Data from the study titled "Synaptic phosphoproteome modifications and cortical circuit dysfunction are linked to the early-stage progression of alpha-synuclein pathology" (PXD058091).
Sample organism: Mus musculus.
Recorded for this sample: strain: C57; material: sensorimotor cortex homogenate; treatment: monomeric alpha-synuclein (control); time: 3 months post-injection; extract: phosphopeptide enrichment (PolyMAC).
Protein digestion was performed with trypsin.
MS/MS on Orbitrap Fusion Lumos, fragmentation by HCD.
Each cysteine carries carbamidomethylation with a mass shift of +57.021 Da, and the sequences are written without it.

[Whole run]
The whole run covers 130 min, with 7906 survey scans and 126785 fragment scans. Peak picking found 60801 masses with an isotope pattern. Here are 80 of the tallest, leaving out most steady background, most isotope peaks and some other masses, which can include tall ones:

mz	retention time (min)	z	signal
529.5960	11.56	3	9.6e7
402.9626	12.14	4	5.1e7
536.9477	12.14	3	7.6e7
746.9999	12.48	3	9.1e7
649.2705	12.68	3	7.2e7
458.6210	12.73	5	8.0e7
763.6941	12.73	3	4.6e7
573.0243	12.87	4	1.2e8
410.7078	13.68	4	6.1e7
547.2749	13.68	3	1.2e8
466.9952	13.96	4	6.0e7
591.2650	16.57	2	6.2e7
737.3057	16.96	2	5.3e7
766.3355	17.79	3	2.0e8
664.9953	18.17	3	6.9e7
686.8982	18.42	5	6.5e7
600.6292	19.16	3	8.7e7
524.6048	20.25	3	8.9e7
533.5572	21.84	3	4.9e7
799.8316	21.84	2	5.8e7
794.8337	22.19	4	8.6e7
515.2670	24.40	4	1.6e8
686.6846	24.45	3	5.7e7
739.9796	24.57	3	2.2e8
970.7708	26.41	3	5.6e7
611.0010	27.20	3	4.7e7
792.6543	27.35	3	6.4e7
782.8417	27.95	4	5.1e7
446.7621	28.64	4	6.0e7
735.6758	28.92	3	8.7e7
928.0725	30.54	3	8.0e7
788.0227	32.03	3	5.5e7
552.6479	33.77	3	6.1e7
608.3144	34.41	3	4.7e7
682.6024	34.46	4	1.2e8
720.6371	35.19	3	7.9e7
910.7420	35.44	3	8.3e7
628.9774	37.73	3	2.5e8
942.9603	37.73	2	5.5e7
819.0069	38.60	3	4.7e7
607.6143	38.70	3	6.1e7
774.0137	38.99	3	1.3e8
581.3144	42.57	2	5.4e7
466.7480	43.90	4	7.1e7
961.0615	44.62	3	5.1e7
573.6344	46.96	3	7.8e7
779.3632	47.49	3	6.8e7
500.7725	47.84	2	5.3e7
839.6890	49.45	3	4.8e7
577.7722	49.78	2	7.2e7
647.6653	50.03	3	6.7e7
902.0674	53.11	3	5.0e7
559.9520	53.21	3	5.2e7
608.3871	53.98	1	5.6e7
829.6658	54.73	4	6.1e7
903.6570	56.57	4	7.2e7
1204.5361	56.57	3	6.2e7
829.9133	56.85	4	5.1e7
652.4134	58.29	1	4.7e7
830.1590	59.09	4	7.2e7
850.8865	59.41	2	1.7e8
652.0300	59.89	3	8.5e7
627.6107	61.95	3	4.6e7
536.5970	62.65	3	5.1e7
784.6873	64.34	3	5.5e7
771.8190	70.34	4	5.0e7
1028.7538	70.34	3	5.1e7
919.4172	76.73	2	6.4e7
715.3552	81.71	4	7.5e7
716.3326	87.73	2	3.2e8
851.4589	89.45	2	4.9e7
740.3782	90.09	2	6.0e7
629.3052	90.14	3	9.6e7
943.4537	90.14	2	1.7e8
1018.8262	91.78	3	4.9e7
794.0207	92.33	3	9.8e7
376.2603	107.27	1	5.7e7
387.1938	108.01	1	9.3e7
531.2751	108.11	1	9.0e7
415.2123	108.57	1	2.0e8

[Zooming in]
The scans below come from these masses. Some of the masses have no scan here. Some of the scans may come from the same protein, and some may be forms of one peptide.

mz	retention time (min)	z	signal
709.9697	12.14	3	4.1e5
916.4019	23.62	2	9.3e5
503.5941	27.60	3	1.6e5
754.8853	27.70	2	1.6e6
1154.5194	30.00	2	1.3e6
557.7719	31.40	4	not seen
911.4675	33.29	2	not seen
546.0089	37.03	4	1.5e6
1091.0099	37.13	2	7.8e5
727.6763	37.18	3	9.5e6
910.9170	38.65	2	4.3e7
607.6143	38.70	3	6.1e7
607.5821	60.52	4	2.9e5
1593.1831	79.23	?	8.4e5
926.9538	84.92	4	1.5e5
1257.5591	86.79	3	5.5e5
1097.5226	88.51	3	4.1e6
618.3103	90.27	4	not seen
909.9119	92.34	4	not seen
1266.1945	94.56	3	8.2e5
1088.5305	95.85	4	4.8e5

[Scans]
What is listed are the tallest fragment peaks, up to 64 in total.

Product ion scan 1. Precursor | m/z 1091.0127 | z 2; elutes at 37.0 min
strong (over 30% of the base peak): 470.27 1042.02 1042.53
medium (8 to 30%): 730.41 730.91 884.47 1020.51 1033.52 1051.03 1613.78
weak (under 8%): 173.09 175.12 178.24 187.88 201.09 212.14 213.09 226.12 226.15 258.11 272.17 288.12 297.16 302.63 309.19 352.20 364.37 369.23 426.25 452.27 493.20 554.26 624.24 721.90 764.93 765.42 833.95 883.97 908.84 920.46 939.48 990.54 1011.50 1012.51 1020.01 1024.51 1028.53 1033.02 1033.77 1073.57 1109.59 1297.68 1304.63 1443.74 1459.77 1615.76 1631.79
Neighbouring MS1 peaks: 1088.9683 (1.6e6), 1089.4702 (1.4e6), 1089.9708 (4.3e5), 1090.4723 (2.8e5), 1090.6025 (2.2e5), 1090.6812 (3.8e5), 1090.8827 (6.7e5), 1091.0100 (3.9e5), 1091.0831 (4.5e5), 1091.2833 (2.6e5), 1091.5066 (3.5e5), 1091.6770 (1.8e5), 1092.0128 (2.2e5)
Proposed sequence: SGGDTHS(ph)PPRGLGPSIDTPPR (probable)
Fragment assignments: y1 175.12, y2 272.17, y3-NH3 352.20, y3 369.23, y4 470.27, b7-H3PO4 624.24, y14-NH3^2 721.90, y14^2 730.41, y14^2 iso1 730.91, y15-H3PO4^2 764.93, y17-H3PO4^2 883.97, y17-H3PO4^2 iso1 884.47, prec-H3PO4^2 1042.02, prec-H3PO4^2 iso1 1042.53, b17-H3PO4 1613.78

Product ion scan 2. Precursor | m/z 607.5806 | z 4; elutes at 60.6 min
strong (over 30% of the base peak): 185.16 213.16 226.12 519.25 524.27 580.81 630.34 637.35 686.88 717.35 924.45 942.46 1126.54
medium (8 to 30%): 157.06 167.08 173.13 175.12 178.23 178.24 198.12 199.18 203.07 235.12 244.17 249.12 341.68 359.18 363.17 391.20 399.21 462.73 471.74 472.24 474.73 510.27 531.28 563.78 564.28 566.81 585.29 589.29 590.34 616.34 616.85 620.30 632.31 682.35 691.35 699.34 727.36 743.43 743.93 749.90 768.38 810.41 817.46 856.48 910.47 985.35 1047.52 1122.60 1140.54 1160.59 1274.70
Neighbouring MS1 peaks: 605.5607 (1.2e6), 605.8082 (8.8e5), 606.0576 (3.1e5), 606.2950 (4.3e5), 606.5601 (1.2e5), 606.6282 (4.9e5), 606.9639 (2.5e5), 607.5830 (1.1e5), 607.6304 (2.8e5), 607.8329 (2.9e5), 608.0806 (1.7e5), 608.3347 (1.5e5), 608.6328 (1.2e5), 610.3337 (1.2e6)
Proposed sequence: VLVLEDRAPEHIIPQPTQTDR (confident)
Fragment assignments: y1 175.12, a2 185.16, internal-PQ-CO 198.12, b2 213.16, internal-PQ 226.12, y6^2 359.18, y3 391.20, y8-H2O^2 462.73, y8^2 471.74, y4 519.25, y5 620.30, b11^2 630.34, b12^2 686.88, y6-H2O 699.34, y6 717.35, b13^2 743.43, b13^2 iso1 743.93, y8-H2O 924.45, y8 942.46

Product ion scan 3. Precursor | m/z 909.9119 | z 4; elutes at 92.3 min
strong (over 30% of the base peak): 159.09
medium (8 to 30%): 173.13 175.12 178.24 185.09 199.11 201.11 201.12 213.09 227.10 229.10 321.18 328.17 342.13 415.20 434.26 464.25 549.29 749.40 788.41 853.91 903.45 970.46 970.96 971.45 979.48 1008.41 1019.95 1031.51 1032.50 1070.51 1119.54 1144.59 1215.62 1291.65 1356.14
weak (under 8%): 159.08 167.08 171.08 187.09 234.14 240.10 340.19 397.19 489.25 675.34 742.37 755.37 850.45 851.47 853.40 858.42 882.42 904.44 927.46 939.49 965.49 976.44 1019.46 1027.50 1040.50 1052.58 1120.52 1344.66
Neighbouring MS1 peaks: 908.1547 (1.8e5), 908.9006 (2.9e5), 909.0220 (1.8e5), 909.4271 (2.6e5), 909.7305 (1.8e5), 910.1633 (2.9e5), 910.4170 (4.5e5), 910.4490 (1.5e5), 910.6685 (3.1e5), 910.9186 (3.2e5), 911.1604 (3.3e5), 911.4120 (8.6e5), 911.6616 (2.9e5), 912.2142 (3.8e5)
Proposed sequence: DLWPMVSPEDTQSLSFSEES(ph)PSKETSLDISSK (possible); DLWPMVSPEDTQSLSFS(ph)EESPSKETSLDISSK (unlikely)
Fragment assignments, taking the likeliest candidate: immonium W 159.09, a2 201.12, y2 234.14, y3 321.18, internal-PMV 328.17, internal-PED 342.13, b3-H2O 397.19, b3 415.20, y4 434.26, y5 549.29, b6 742.37, y7 749.40, y8 850.45, y16-H3PO4^2 853.40, y16-H3PO4^2 iso1 853.91, y18-H3PO4^2 970.46, y18-H3PO4^2 iso1 970.96, y9 979.48, y18^2 1019.46, y20-H3PO4^2 1070.51, y12 1291.65

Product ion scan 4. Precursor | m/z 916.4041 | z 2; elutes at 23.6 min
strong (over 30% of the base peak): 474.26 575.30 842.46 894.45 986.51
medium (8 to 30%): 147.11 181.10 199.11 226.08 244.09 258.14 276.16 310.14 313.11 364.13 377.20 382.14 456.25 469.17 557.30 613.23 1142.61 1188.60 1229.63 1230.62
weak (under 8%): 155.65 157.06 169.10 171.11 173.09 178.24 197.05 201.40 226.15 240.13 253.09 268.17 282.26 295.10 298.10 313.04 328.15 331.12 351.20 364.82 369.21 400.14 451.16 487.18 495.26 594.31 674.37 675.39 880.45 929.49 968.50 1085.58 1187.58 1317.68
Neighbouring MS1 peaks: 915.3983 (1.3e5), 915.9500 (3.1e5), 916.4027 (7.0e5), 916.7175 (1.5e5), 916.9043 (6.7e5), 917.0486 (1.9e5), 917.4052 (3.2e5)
Proposed sequence: SS(ph)SSSSSGVGSPAVTPTEK (unlikely); SSS(ph)SSSSGVGSPAVTPTEK (unlikely); S(ph)SSSSSSGVGSPAVTPTEK (unlikely); SSSSS(ph)SSGVGSPAVTPTEK (unlikely)
Fragment assignments, taking the likeliest candidate: y1 147.11, b2-H3PO4 157.06, internal-PA 169.10, internal-AV 171.11, internal-TP-H2O 181.10, internal-TP 199.11, b3-H3PO4 244.09, y2-H2O 258.14, internal-PAV 268.17, y2 276.16, internal-PTE-H2O 310.14, internal-PTE 328.15, b4-H3PO4 331.12, internal-PAVT 369.21, y3 377.20, y4-H2O 456.25, y4 474.26, y5 575.30, y6 674.37, y8 842.46, y9 929.49, y10-H2O 968.50, y10 986.51, y11 1085.58, y12 1142.61, y13 1229.63, y13 iso1 1230.62

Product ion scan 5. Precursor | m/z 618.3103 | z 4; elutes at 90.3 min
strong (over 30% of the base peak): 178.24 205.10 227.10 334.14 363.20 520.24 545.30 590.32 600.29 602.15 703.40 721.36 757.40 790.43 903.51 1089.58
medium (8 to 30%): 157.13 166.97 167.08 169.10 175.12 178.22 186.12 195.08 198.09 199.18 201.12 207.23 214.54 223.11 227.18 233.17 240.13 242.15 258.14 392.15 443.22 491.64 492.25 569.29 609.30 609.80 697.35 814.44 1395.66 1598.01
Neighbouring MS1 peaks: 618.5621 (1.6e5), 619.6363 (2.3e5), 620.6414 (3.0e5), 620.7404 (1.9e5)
Proposed sequence: QLS(ph)PESLGTLQFGELSLGKEEK (possible); QLSPES(ph)LGTLQFGELSLGKEEK (unlikely); QLSPESLGT(ph)LQFGELSLGKEEK (unlikely)
Fragment assignments, taking the likeliest candidate: b2 242.15, y2-H2O 258.14, internal-FGE 334.14, y10^2 545.30, y5 590.32, y6 703.40, y7 790.43, y8 903.51, y10 1089.58

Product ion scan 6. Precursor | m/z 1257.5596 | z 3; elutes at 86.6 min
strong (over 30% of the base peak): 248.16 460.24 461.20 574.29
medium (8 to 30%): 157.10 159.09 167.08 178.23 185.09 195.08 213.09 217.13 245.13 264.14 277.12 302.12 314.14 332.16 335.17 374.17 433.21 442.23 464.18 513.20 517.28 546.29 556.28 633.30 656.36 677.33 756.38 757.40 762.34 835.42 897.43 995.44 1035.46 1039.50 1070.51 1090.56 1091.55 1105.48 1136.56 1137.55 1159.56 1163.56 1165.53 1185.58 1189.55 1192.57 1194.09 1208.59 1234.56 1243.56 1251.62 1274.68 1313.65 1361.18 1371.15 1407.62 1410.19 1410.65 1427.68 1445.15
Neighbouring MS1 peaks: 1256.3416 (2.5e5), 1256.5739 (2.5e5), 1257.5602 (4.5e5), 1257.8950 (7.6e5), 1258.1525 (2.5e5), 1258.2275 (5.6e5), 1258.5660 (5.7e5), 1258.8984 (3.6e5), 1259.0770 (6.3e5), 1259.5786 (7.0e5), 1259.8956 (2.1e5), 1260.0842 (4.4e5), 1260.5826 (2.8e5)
Proposed sequence: SPFEIIS(ph)PPAS(ph)PPEMTGQRVPSAPGQES(ph)PVPDTK (likely)
Fragment assignments: a2 157.10, b2-H2O 167.08, b2 185.09, internal-PD 213.09, internal-PF 245.13, y2 248.16, internal-FE 277.12, b3 332.16, internal-PFE 374.17, a4 433.21, y4-H2O 442.23, y4 460.24, b4 461.20, a5 546.29, b5-H2O 556.28, b5 574.29, y6 656.36, y10-H3PO4 1039.50, y11-H3PO4 1136.56, y23-H3PO4^2 1194.09

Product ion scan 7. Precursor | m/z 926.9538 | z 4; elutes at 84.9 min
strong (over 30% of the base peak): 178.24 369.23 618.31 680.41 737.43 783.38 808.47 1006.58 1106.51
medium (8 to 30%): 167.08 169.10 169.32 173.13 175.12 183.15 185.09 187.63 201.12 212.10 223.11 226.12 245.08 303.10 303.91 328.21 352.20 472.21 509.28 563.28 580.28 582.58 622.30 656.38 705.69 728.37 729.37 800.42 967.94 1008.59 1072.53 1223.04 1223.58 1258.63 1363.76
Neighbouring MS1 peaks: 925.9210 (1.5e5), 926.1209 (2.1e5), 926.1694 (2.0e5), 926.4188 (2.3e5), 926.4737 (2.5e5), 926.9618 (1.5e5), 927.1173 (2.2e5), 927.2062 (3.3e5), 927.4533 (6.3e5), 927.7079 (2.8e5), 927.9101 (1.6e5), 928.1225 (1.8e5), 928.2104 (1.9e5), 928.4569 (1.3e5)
Proposed sequence: SAEKELSSAVS(ph)PPNLHSDTPTFSYASLAGPTIPPR (unlikely); S(ph)AEKELSSAVSPPNLHSDTPTFSYASLAGPTIPPR (unlikely); SAEKELS(ph)SAVSPPNLHSDTPTFSYASLAGPTIPPR (unlikely); SAEKELSS(ph)AVSPPNLHSDTPTFSYASLAGPTIPPR (unlikely)
Fragment assignments, taking the likeliest candidate: internal-LS-CO 173.13, y1 175.12, internal-LS 201.12, internal-PN 212.10, internal-AGP 226.12, y3-NH3 352.20, y3 369.23, y6 680.41, y20^3 705.69, y7 737.43, y8 808.47, y10 1008.59, b21-NH3^2 1106.51, b23-H2O^2 1223.04

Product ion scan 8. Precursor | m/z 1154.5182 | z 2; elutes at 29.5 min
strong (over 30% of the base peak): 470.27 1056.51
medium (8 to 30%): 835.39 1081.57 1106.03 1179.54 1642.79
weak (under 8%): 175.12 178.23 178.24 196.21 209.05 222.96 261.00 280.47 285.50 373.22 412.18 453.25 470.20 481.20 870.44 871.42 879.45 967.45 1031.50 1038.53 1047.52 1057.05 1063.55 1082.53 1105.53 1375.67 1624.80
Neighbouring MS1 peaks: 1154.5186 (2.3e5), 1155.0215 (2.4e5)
Proposed sequence: VPSAPGQES(ph)PVPDTKST(ph)PPTR (possible); VPSAPGQES(ph)PVPDTKS(ph)TPPTR (unlikely); VPS(ph)APGQESPVPDTKST(ph)PPTR (unlikely); VPSAPGQES(ph)PVPDT(ph)KSTPPTR (unlikely)
Fragment assignments, taking the likeliest candidate: y1 175.12, y3 373.22, internal-PGQE 412.18, y4-NH3 453.25, y4 470.27, b9-H3PO4 835.39, y10-H3PO4 1081.57, prec-H3PO4^2 1105.53, prec-H3PO4^2 iso1 1106.03, y10 1179.54, y12 1375.67

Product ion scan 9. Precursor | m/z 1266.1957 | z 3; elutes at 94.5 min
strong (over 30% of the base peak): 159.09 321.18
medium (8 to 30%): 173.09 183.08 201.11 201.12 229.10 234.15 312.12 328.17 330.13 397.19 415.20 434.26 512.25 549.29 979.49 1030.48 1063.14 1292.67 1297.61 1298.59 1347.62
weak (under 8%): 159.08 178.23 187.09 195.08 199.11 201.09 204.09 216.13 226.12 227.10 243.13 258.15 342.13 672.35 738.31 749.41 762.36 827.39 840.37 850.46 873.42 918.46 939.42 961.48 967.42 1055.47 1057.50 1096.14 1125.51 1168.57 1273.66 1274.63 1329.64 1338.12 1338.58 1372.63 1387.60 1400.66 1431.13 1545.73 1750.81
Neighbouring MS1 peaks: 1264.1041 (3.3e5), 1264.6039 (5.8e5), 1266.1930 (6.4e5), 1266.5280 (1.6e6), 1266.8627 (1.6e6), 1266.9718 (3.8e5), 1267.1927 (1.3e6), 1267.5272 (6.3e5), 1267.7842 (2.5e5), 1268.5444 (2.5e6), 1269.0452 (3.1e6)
Proposed sequence: DLWPMVS(ph)PEDTQSLS(ph)FS(ph)EESPSKETSLDISSK (unlikely); DLWPMVSPEDTQSLS(ph)FS(ph)EES(ph)PSKETSLDISSK (unlikely); DLWPMVSPEDTQSLS(ph)FS(ph)EESPS(ph)KETSLDISSK (unlikely); DLWPMVS(ph)PEDT(ph)QSLS(ph)FSEESPSKETSLDISSK (unlikely)
Fragment assignments, taking the likeliest candidate: immonium W 159.09, internal-PE-CO 199.11, internal-PM-CO 201.11, a2 201.12, y2-H2O 216.13, internal-PE 227.10, internal-PM 229.10, y2 234.15, internal-KE 258.15, y3 321.18, internal-PMV 328.17, internal-PED 342.13, b3-H2O 397.19, b3 415.20, y4 434.26, b4 512.25, y5 549.29, y7 749.41, y8 850.46, y9-H2O 961.48, y17-NH3^2 967.42, y9 979.49, y12-H2O 1273.66

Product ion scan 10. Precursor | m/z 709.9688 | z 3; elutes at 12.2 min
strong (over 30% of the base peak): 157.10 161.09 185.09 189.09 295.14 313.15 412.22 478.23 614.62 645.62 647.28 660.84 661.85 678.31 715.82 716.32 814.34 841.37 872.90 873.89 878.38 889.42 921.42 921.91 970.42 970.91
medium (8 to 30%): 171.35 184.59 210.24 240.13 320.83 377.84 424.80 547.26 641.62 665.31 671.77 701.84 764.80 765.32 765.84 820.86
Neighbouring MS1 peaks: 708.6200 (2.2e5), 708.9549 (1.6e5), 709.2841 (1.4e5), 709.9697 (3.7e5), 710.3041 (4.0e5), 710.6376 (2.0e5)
Proposed sequence: STPSQVTSEEKDGHS(ph)PM(ox)SK (likely)
Fragment assignments: a2 161.09, b2 189.09, internal-PSQ-H2O 295.14, internal-PSQ 313.15, internal-PSQV 412.22, y4 478.23, y5-H3PO4 547.26, y17^3 647.28, b13-NH3^2 665.31, y13-H3PO4^2 715.82, y13-H3PO4^2 iso1 716.32, y13^2 764.80, y14^2 814.34, y16-H3PO4^2 872.90, y15^2 878.38, y17-H3PO4^2 921.42, y17^2 970.42

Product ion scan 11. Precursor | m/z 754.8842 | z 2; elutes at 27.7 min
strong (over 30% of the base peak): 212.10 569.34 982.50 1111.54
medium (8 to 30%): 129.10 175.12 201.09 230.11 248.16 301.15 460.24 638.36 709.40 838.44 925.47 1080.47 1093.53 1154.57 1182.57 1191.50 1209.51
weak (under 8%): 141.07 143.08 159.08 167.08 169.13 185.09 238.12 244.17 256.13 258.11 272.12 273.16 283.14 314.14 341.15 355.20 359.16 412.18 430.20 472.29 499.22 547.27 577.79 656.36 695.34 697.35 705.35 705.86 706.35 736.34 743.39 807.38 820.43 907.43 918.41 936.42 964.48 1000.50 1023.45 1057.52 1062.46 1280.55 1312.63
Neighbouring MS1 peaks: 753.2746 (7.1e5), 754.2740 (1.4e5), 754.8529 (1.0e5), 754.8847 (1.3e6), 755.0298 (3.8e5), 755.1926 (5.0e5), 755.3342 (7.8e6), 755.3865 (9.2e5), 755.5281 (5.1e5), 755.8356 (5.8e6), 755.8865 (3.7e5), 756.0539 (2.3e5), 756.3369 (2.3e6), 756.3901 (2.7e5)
Proposed sequence: VPSAPGQESPVPDTK (confident)
Fragment assignments: y1-H2O 129.10, a2 169.13, internal-PSA-H2O 238.12, y2 248.16, internal-PSA 256.13, internal-PGQ 283.14, internal-ESP 314.14, b4 355.20, internal-PGQE 412.18, y4 460.24, internal-PGQES 499.22, y11^2 577.79, y6-H2O 638.36, y6 656.36, y14^2 705.35, y14^2 iso1 705.86, y14^2 iso2 706.35, y7 743.39, y9-H2O 982.50, y9 1000.50, y10 1057.52, y11 1154.57, y13 1312.63

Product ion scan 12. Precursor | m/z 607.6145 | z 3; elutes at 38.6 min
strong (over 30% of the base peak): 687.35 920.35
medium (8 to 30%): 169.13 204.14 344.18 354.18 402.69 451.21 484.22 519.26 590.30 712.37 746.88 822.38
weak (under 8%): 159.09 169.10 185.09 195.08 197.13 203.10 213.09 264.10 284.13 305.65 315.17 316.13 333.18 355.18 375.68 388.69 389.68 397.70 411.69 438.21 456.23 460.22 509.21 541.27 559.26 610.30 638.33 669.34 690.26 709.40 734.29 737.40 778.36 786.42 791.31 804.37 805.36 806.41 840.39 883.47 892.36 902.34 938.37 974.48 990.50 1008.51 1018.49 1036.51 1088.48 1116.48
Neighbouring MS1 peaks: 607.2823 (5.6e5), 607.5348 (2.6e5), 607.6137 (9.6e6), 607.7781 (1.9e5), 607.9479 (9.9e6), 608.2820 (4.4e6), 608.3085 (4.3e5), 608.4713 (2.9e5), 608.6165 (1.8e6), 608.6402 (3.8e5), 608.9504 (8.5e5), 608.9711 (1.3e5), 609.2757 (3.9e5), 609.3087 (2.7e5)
Proposed sequence: ETS(ph)PTRGEPVPAWEGK (confident)
Fragment assignments: immonium W 159.09, internal-PA 169.10, internal-PV-CO 169.13, internal-PV 197.13, a2 203.10, y2 204.14, b2-H2O 213.09, internal-GEP 284.13, y3-H2O 315.17, internal-WE 316.13, y3 333.18, y6^2 344.18, internal-PAW 355.18, internal-PAWE 484.22, b9-H2O^2 509.21, y4 519.26, y5 590.30, internal-PTRGEP 638.33, y6-H2O 669.34, y6 687.35, y13^2 712.37, b6-H2O 734.29, y14-H3PO4^2 746.88, y7 786.42, b7-H2O 791.31, b8-H3PO4 840.39, y8 883.47, b8-H2O 920.35, b8 938.37, b10-H3PO4 1036.51, b10-H2O 1116.48

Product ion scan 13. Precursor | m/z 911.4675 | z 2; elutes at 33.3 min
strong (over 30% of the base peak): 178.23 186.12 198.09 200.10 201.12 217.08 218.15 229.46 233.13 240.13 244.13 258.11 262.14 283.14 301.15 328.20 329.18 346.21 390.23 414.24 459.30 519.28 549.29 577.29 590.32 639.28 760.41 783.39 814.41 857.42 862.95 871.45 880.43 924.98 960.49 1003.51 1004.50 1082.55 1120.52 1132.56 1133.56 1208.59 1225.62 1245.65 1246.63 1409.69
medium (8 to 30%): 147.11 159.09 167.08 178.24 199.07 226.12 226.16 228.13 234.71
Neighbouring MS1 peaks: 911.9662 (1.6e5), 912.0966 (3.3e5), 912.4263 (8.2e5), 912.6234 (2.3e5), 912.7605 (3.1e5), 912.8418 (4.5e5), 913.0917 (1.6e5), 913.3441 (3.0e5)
Proposed sequence: GKDLYLEDQGLAEKDK (confident)
Fragment assignments: y1 147.11, b2 186.12, y2-H2O 244.13, y2 262.14, b3-H2O 283.14, b3 301.15, internal-AEK 329.18, y3 390.23, b4 414.24, y4 519.28, b5 577.29, y5 590.32, y7 760.41, y8-NH3 871.45, y9 1003.51, y10 1132.56, y11 1245.65

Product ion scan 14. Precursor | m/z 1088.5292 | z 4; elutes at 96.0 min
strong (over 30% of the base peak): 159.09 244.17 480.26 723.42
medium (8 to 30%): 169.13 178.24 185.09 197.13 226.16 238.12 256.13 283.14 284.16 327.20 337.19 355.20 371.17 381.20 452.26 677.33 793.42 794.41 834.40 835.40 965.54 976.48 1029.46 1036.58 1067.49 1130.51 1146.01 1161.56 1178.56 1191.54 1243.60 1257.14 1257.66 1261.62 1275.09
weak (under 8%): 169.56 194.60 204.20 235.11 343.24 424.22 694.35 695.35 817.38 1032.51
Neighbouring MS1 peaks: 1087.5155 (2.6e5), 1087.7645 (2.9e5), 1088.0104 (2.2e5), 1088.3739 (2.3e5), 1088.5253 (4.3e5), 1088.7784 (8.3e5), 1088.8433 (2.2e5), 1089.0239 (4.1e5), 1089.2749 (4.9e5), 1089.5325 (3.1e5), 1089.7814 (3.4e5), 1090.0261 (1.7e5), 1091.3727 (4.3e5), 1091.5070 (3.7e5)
Proposed sequence: VPSAPGQES(ph)PVPDTKSTPPTRNEPTT(ph)PSWLAEIPPWVPK (unlikely); VPSAPGQES(ph)PVPDTKST(ph)PPTRNEPTTPSWLAEIPPWVPK (unlikely); VPSAPGQESPVPDTKST(ph)PPTRNEPTT(ph)PSWLAEIPPWVPK (unlikely); VPSAPGQES(ph)PVPDTKSTPPTRNEPTTPS(ph)WLAEIPPWVPK (unlikely)
Fragment assignments, taking the likeliest candidate: immonium W 159.09, a2 169.13, internal-PS 185.09, b2 197.13, y2-H2O 226.16, internal-PSA-H2O 238.12, y2 244.17, internal-PSA 256.13, internal-PGQ 283.14, b3 284.16, a4 327.20, b4-H2O 337.19, y3 343.24, b4 355.20, internal-PSW 371.17, internal-PPTR 452.26, internal-PPWV 480.26, internal-PPTRNE 695.35, y6 723.42, b9-H3PO4 835.40, y8 965.54, y9 1036.58, b13-H3PO4 1243.60

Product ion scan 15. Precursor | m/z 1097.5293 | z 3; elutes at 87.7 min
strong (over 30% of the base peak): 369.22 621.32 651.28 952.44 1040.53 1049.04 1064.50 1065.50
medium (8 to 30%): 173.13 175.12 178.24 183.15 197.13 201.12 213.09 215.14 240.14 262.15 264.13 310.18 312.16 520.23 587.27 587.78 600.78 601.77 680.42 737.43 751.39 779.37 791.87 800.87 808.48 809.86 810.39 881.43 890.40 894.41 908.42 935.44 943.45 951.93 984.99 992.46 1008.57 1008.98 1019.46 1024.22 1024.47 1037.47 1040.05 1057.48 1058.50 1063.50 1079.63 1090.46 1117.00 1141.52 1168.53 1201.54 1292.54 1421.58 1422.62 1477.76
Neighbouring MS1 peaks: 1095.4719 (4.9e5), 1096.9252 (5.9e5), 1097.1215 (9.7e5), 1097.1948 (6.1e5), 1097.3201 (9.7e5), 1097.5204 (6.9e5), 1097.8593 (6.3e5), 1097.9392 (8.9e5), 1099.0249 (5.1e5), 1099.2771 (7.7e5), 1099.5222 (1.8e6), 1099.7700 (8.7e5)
Proposed sequence: ELSSAVSPPNLHSDT(ph)PTFSYASLAGPTIPPR picked at isotope +1 (unlikely); ELSSAVSPPNLHSDTPTFS(ph)YASLAGPTIPPR picked at isotope +1 (unlikely); ELSSAVS(ph)PPNLHSDTPTFSYASLAGPTIPPR picked at isotope +1 (unlikely); ELSSAVSPPNLHSDTPT(ph)FSYASLAGPTIPPR picked at isotope +1 (unlikely)
Fragment assignments, taking the likeliest candidate: y1 175.12, a2 215.14, b3-H2O 312.16, y3 369.22, y6 680.42, y7 737.43, y8 808.48, y10 1008.57, b19^2 1024.47, y20-H3PO4^2 1049.04, y11 1079.63, b21^2 1141.52

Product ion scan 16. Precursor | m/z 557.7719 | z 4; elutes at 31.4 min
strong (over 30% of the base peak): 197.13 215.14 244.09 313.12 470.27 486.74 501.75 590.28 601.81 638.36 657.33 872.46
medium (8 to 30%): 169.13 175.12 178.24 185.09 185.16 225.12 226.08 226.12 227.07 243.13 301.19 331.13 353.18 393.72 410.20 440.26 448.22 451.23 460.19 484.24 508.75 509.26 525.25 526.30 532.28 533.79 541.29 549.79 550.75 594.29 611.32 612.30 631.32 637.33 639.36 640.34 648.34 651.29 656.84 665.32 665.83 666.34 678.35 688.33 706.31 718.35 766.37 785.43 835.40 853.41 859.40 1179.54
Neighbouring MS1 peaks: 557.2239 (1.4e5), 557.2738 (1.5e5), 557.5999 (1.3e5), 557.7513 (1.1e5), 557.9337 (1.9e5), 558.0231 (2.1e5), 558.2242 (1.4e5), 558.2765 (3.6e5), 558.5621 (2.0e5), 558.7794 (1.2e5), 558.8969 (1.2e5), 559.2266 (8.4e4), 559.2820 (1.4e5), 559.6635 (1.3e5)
Proposed sequence: VPSAPGQESPVPDTKST(ph)PPTR (likely); VPSAPGQESPVPDTKS(ph)TPPTR (unlikely)
Fragment assignments, taking the likeliest candidate: a2 169.13, y1 175.12, b2 197.13, internal-APG 226.12, internal-PSAPG 410.20, y4 470.27, y8^2 484.24, b6 509.26, y10-H3PO4^2 541.29, y10^2 590.28, b7 637.33, y6-H3PO4 640.34, y5 651.29, y12^2 688.33, b8 766.37, b9-H2O 835.40, b9 853.41, y10 1179.54

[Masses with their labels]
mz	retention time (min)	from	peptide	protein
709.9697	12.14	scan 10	STPSQVTSEEKDGHS(ph)PM(ox)SK (uncertain)	Map1a, if the peptide is right
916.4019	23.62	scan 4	SS(ph)SSSSSGVGSPAVTPTEK (only a guess)	Srgap3, if the peptide is right
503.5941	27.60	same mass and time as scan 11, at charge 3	VPSAPGQESPVPDTK	Map1a
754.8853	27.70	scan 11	VPSAPGQESPVPDTK	Map1a
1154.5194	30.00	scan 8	VPSAPGQES(ph)PVPDTKST(ph)PPTR (only a guess)	Map1a, if the peptide is right
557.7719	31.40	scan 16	VPSAPGQESPVPDTKST(ph)PPTR (site uncertain)	Map1a
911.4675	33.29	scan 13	GKDLYLEDQGLAEKDK	Map1a
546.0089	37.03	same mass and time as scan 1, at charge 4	SGGDTHS(ph)PPRGLGPSIDTPPR	Srgap3
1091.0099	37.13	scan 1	SGGDTHS(ph)PPRGLGPSIDTPPR	Srgap3
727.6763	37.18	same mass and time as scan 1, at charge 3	SGGDTHS(ph)PPRGLGPSIDTPPR	Srgap3
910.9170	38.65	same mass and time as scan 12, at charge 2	ETS(ph)PTRGEPVPAWEGK	Map1a
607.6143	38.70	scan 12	ETS(ph)PTRGEPVPAWEGK	Map1a
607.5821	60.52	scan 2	VLVLEDRAPEHIIPQPTQTDR	Map1a
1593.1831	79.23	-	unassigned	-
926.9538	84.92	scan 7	SAEKELSSAVS(ph)PPNLHSDTPTFSYASLAGPTIPPR (only a guess)	Map1a, if the peptide is right
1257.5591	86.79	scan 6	SPFEIIS(ph)PPAS(ph)PPEMTGQRVPSAPGQES(ph)PVPDTK (uncertain)	Map1a, if the peptide is right
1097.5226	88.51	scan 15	ELSSAVSPPNLHSDT(ph)PTFSYASLAGPTIPPR picked at isotope +1 (only a guess)	Map1a, if the peptide is right
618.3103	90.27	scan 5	QLS(ph)PESLGTLQFGELSLGKEEK (site uncertain)	Map1a
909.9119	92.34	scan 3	DLWPMVSPEDTQSLSFSEES(ph)PSKETSLDISSK (site uncertain)	Map1a
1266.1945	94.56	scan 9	DLWPMVS(ph)PEDTQSLS(ph)FS(ph)EESPSKETSLDISSK (only a guess)	Map1a, if the peptide is right
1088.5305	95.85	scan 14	VPSAPGQES(ph)PVPDTKSTPPTRNEPTT(ph)PSWLAEIPPWVPK (only a guess)	Map1a, if the peptide is right

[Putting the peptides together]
- Scans 2, 3, 5, 11, 12, 13 and 16: 7 peptides of Microtubule-associated protein 1A (Map1a, Q9QYR6). These scans cover residues 1171-1224, 1417-1432, 1479-1499, 1632-1647 and 1781-1801 of its 2776 residues. Scans 6, 7, 8, 9, 10, 14 and 15 may belong here too.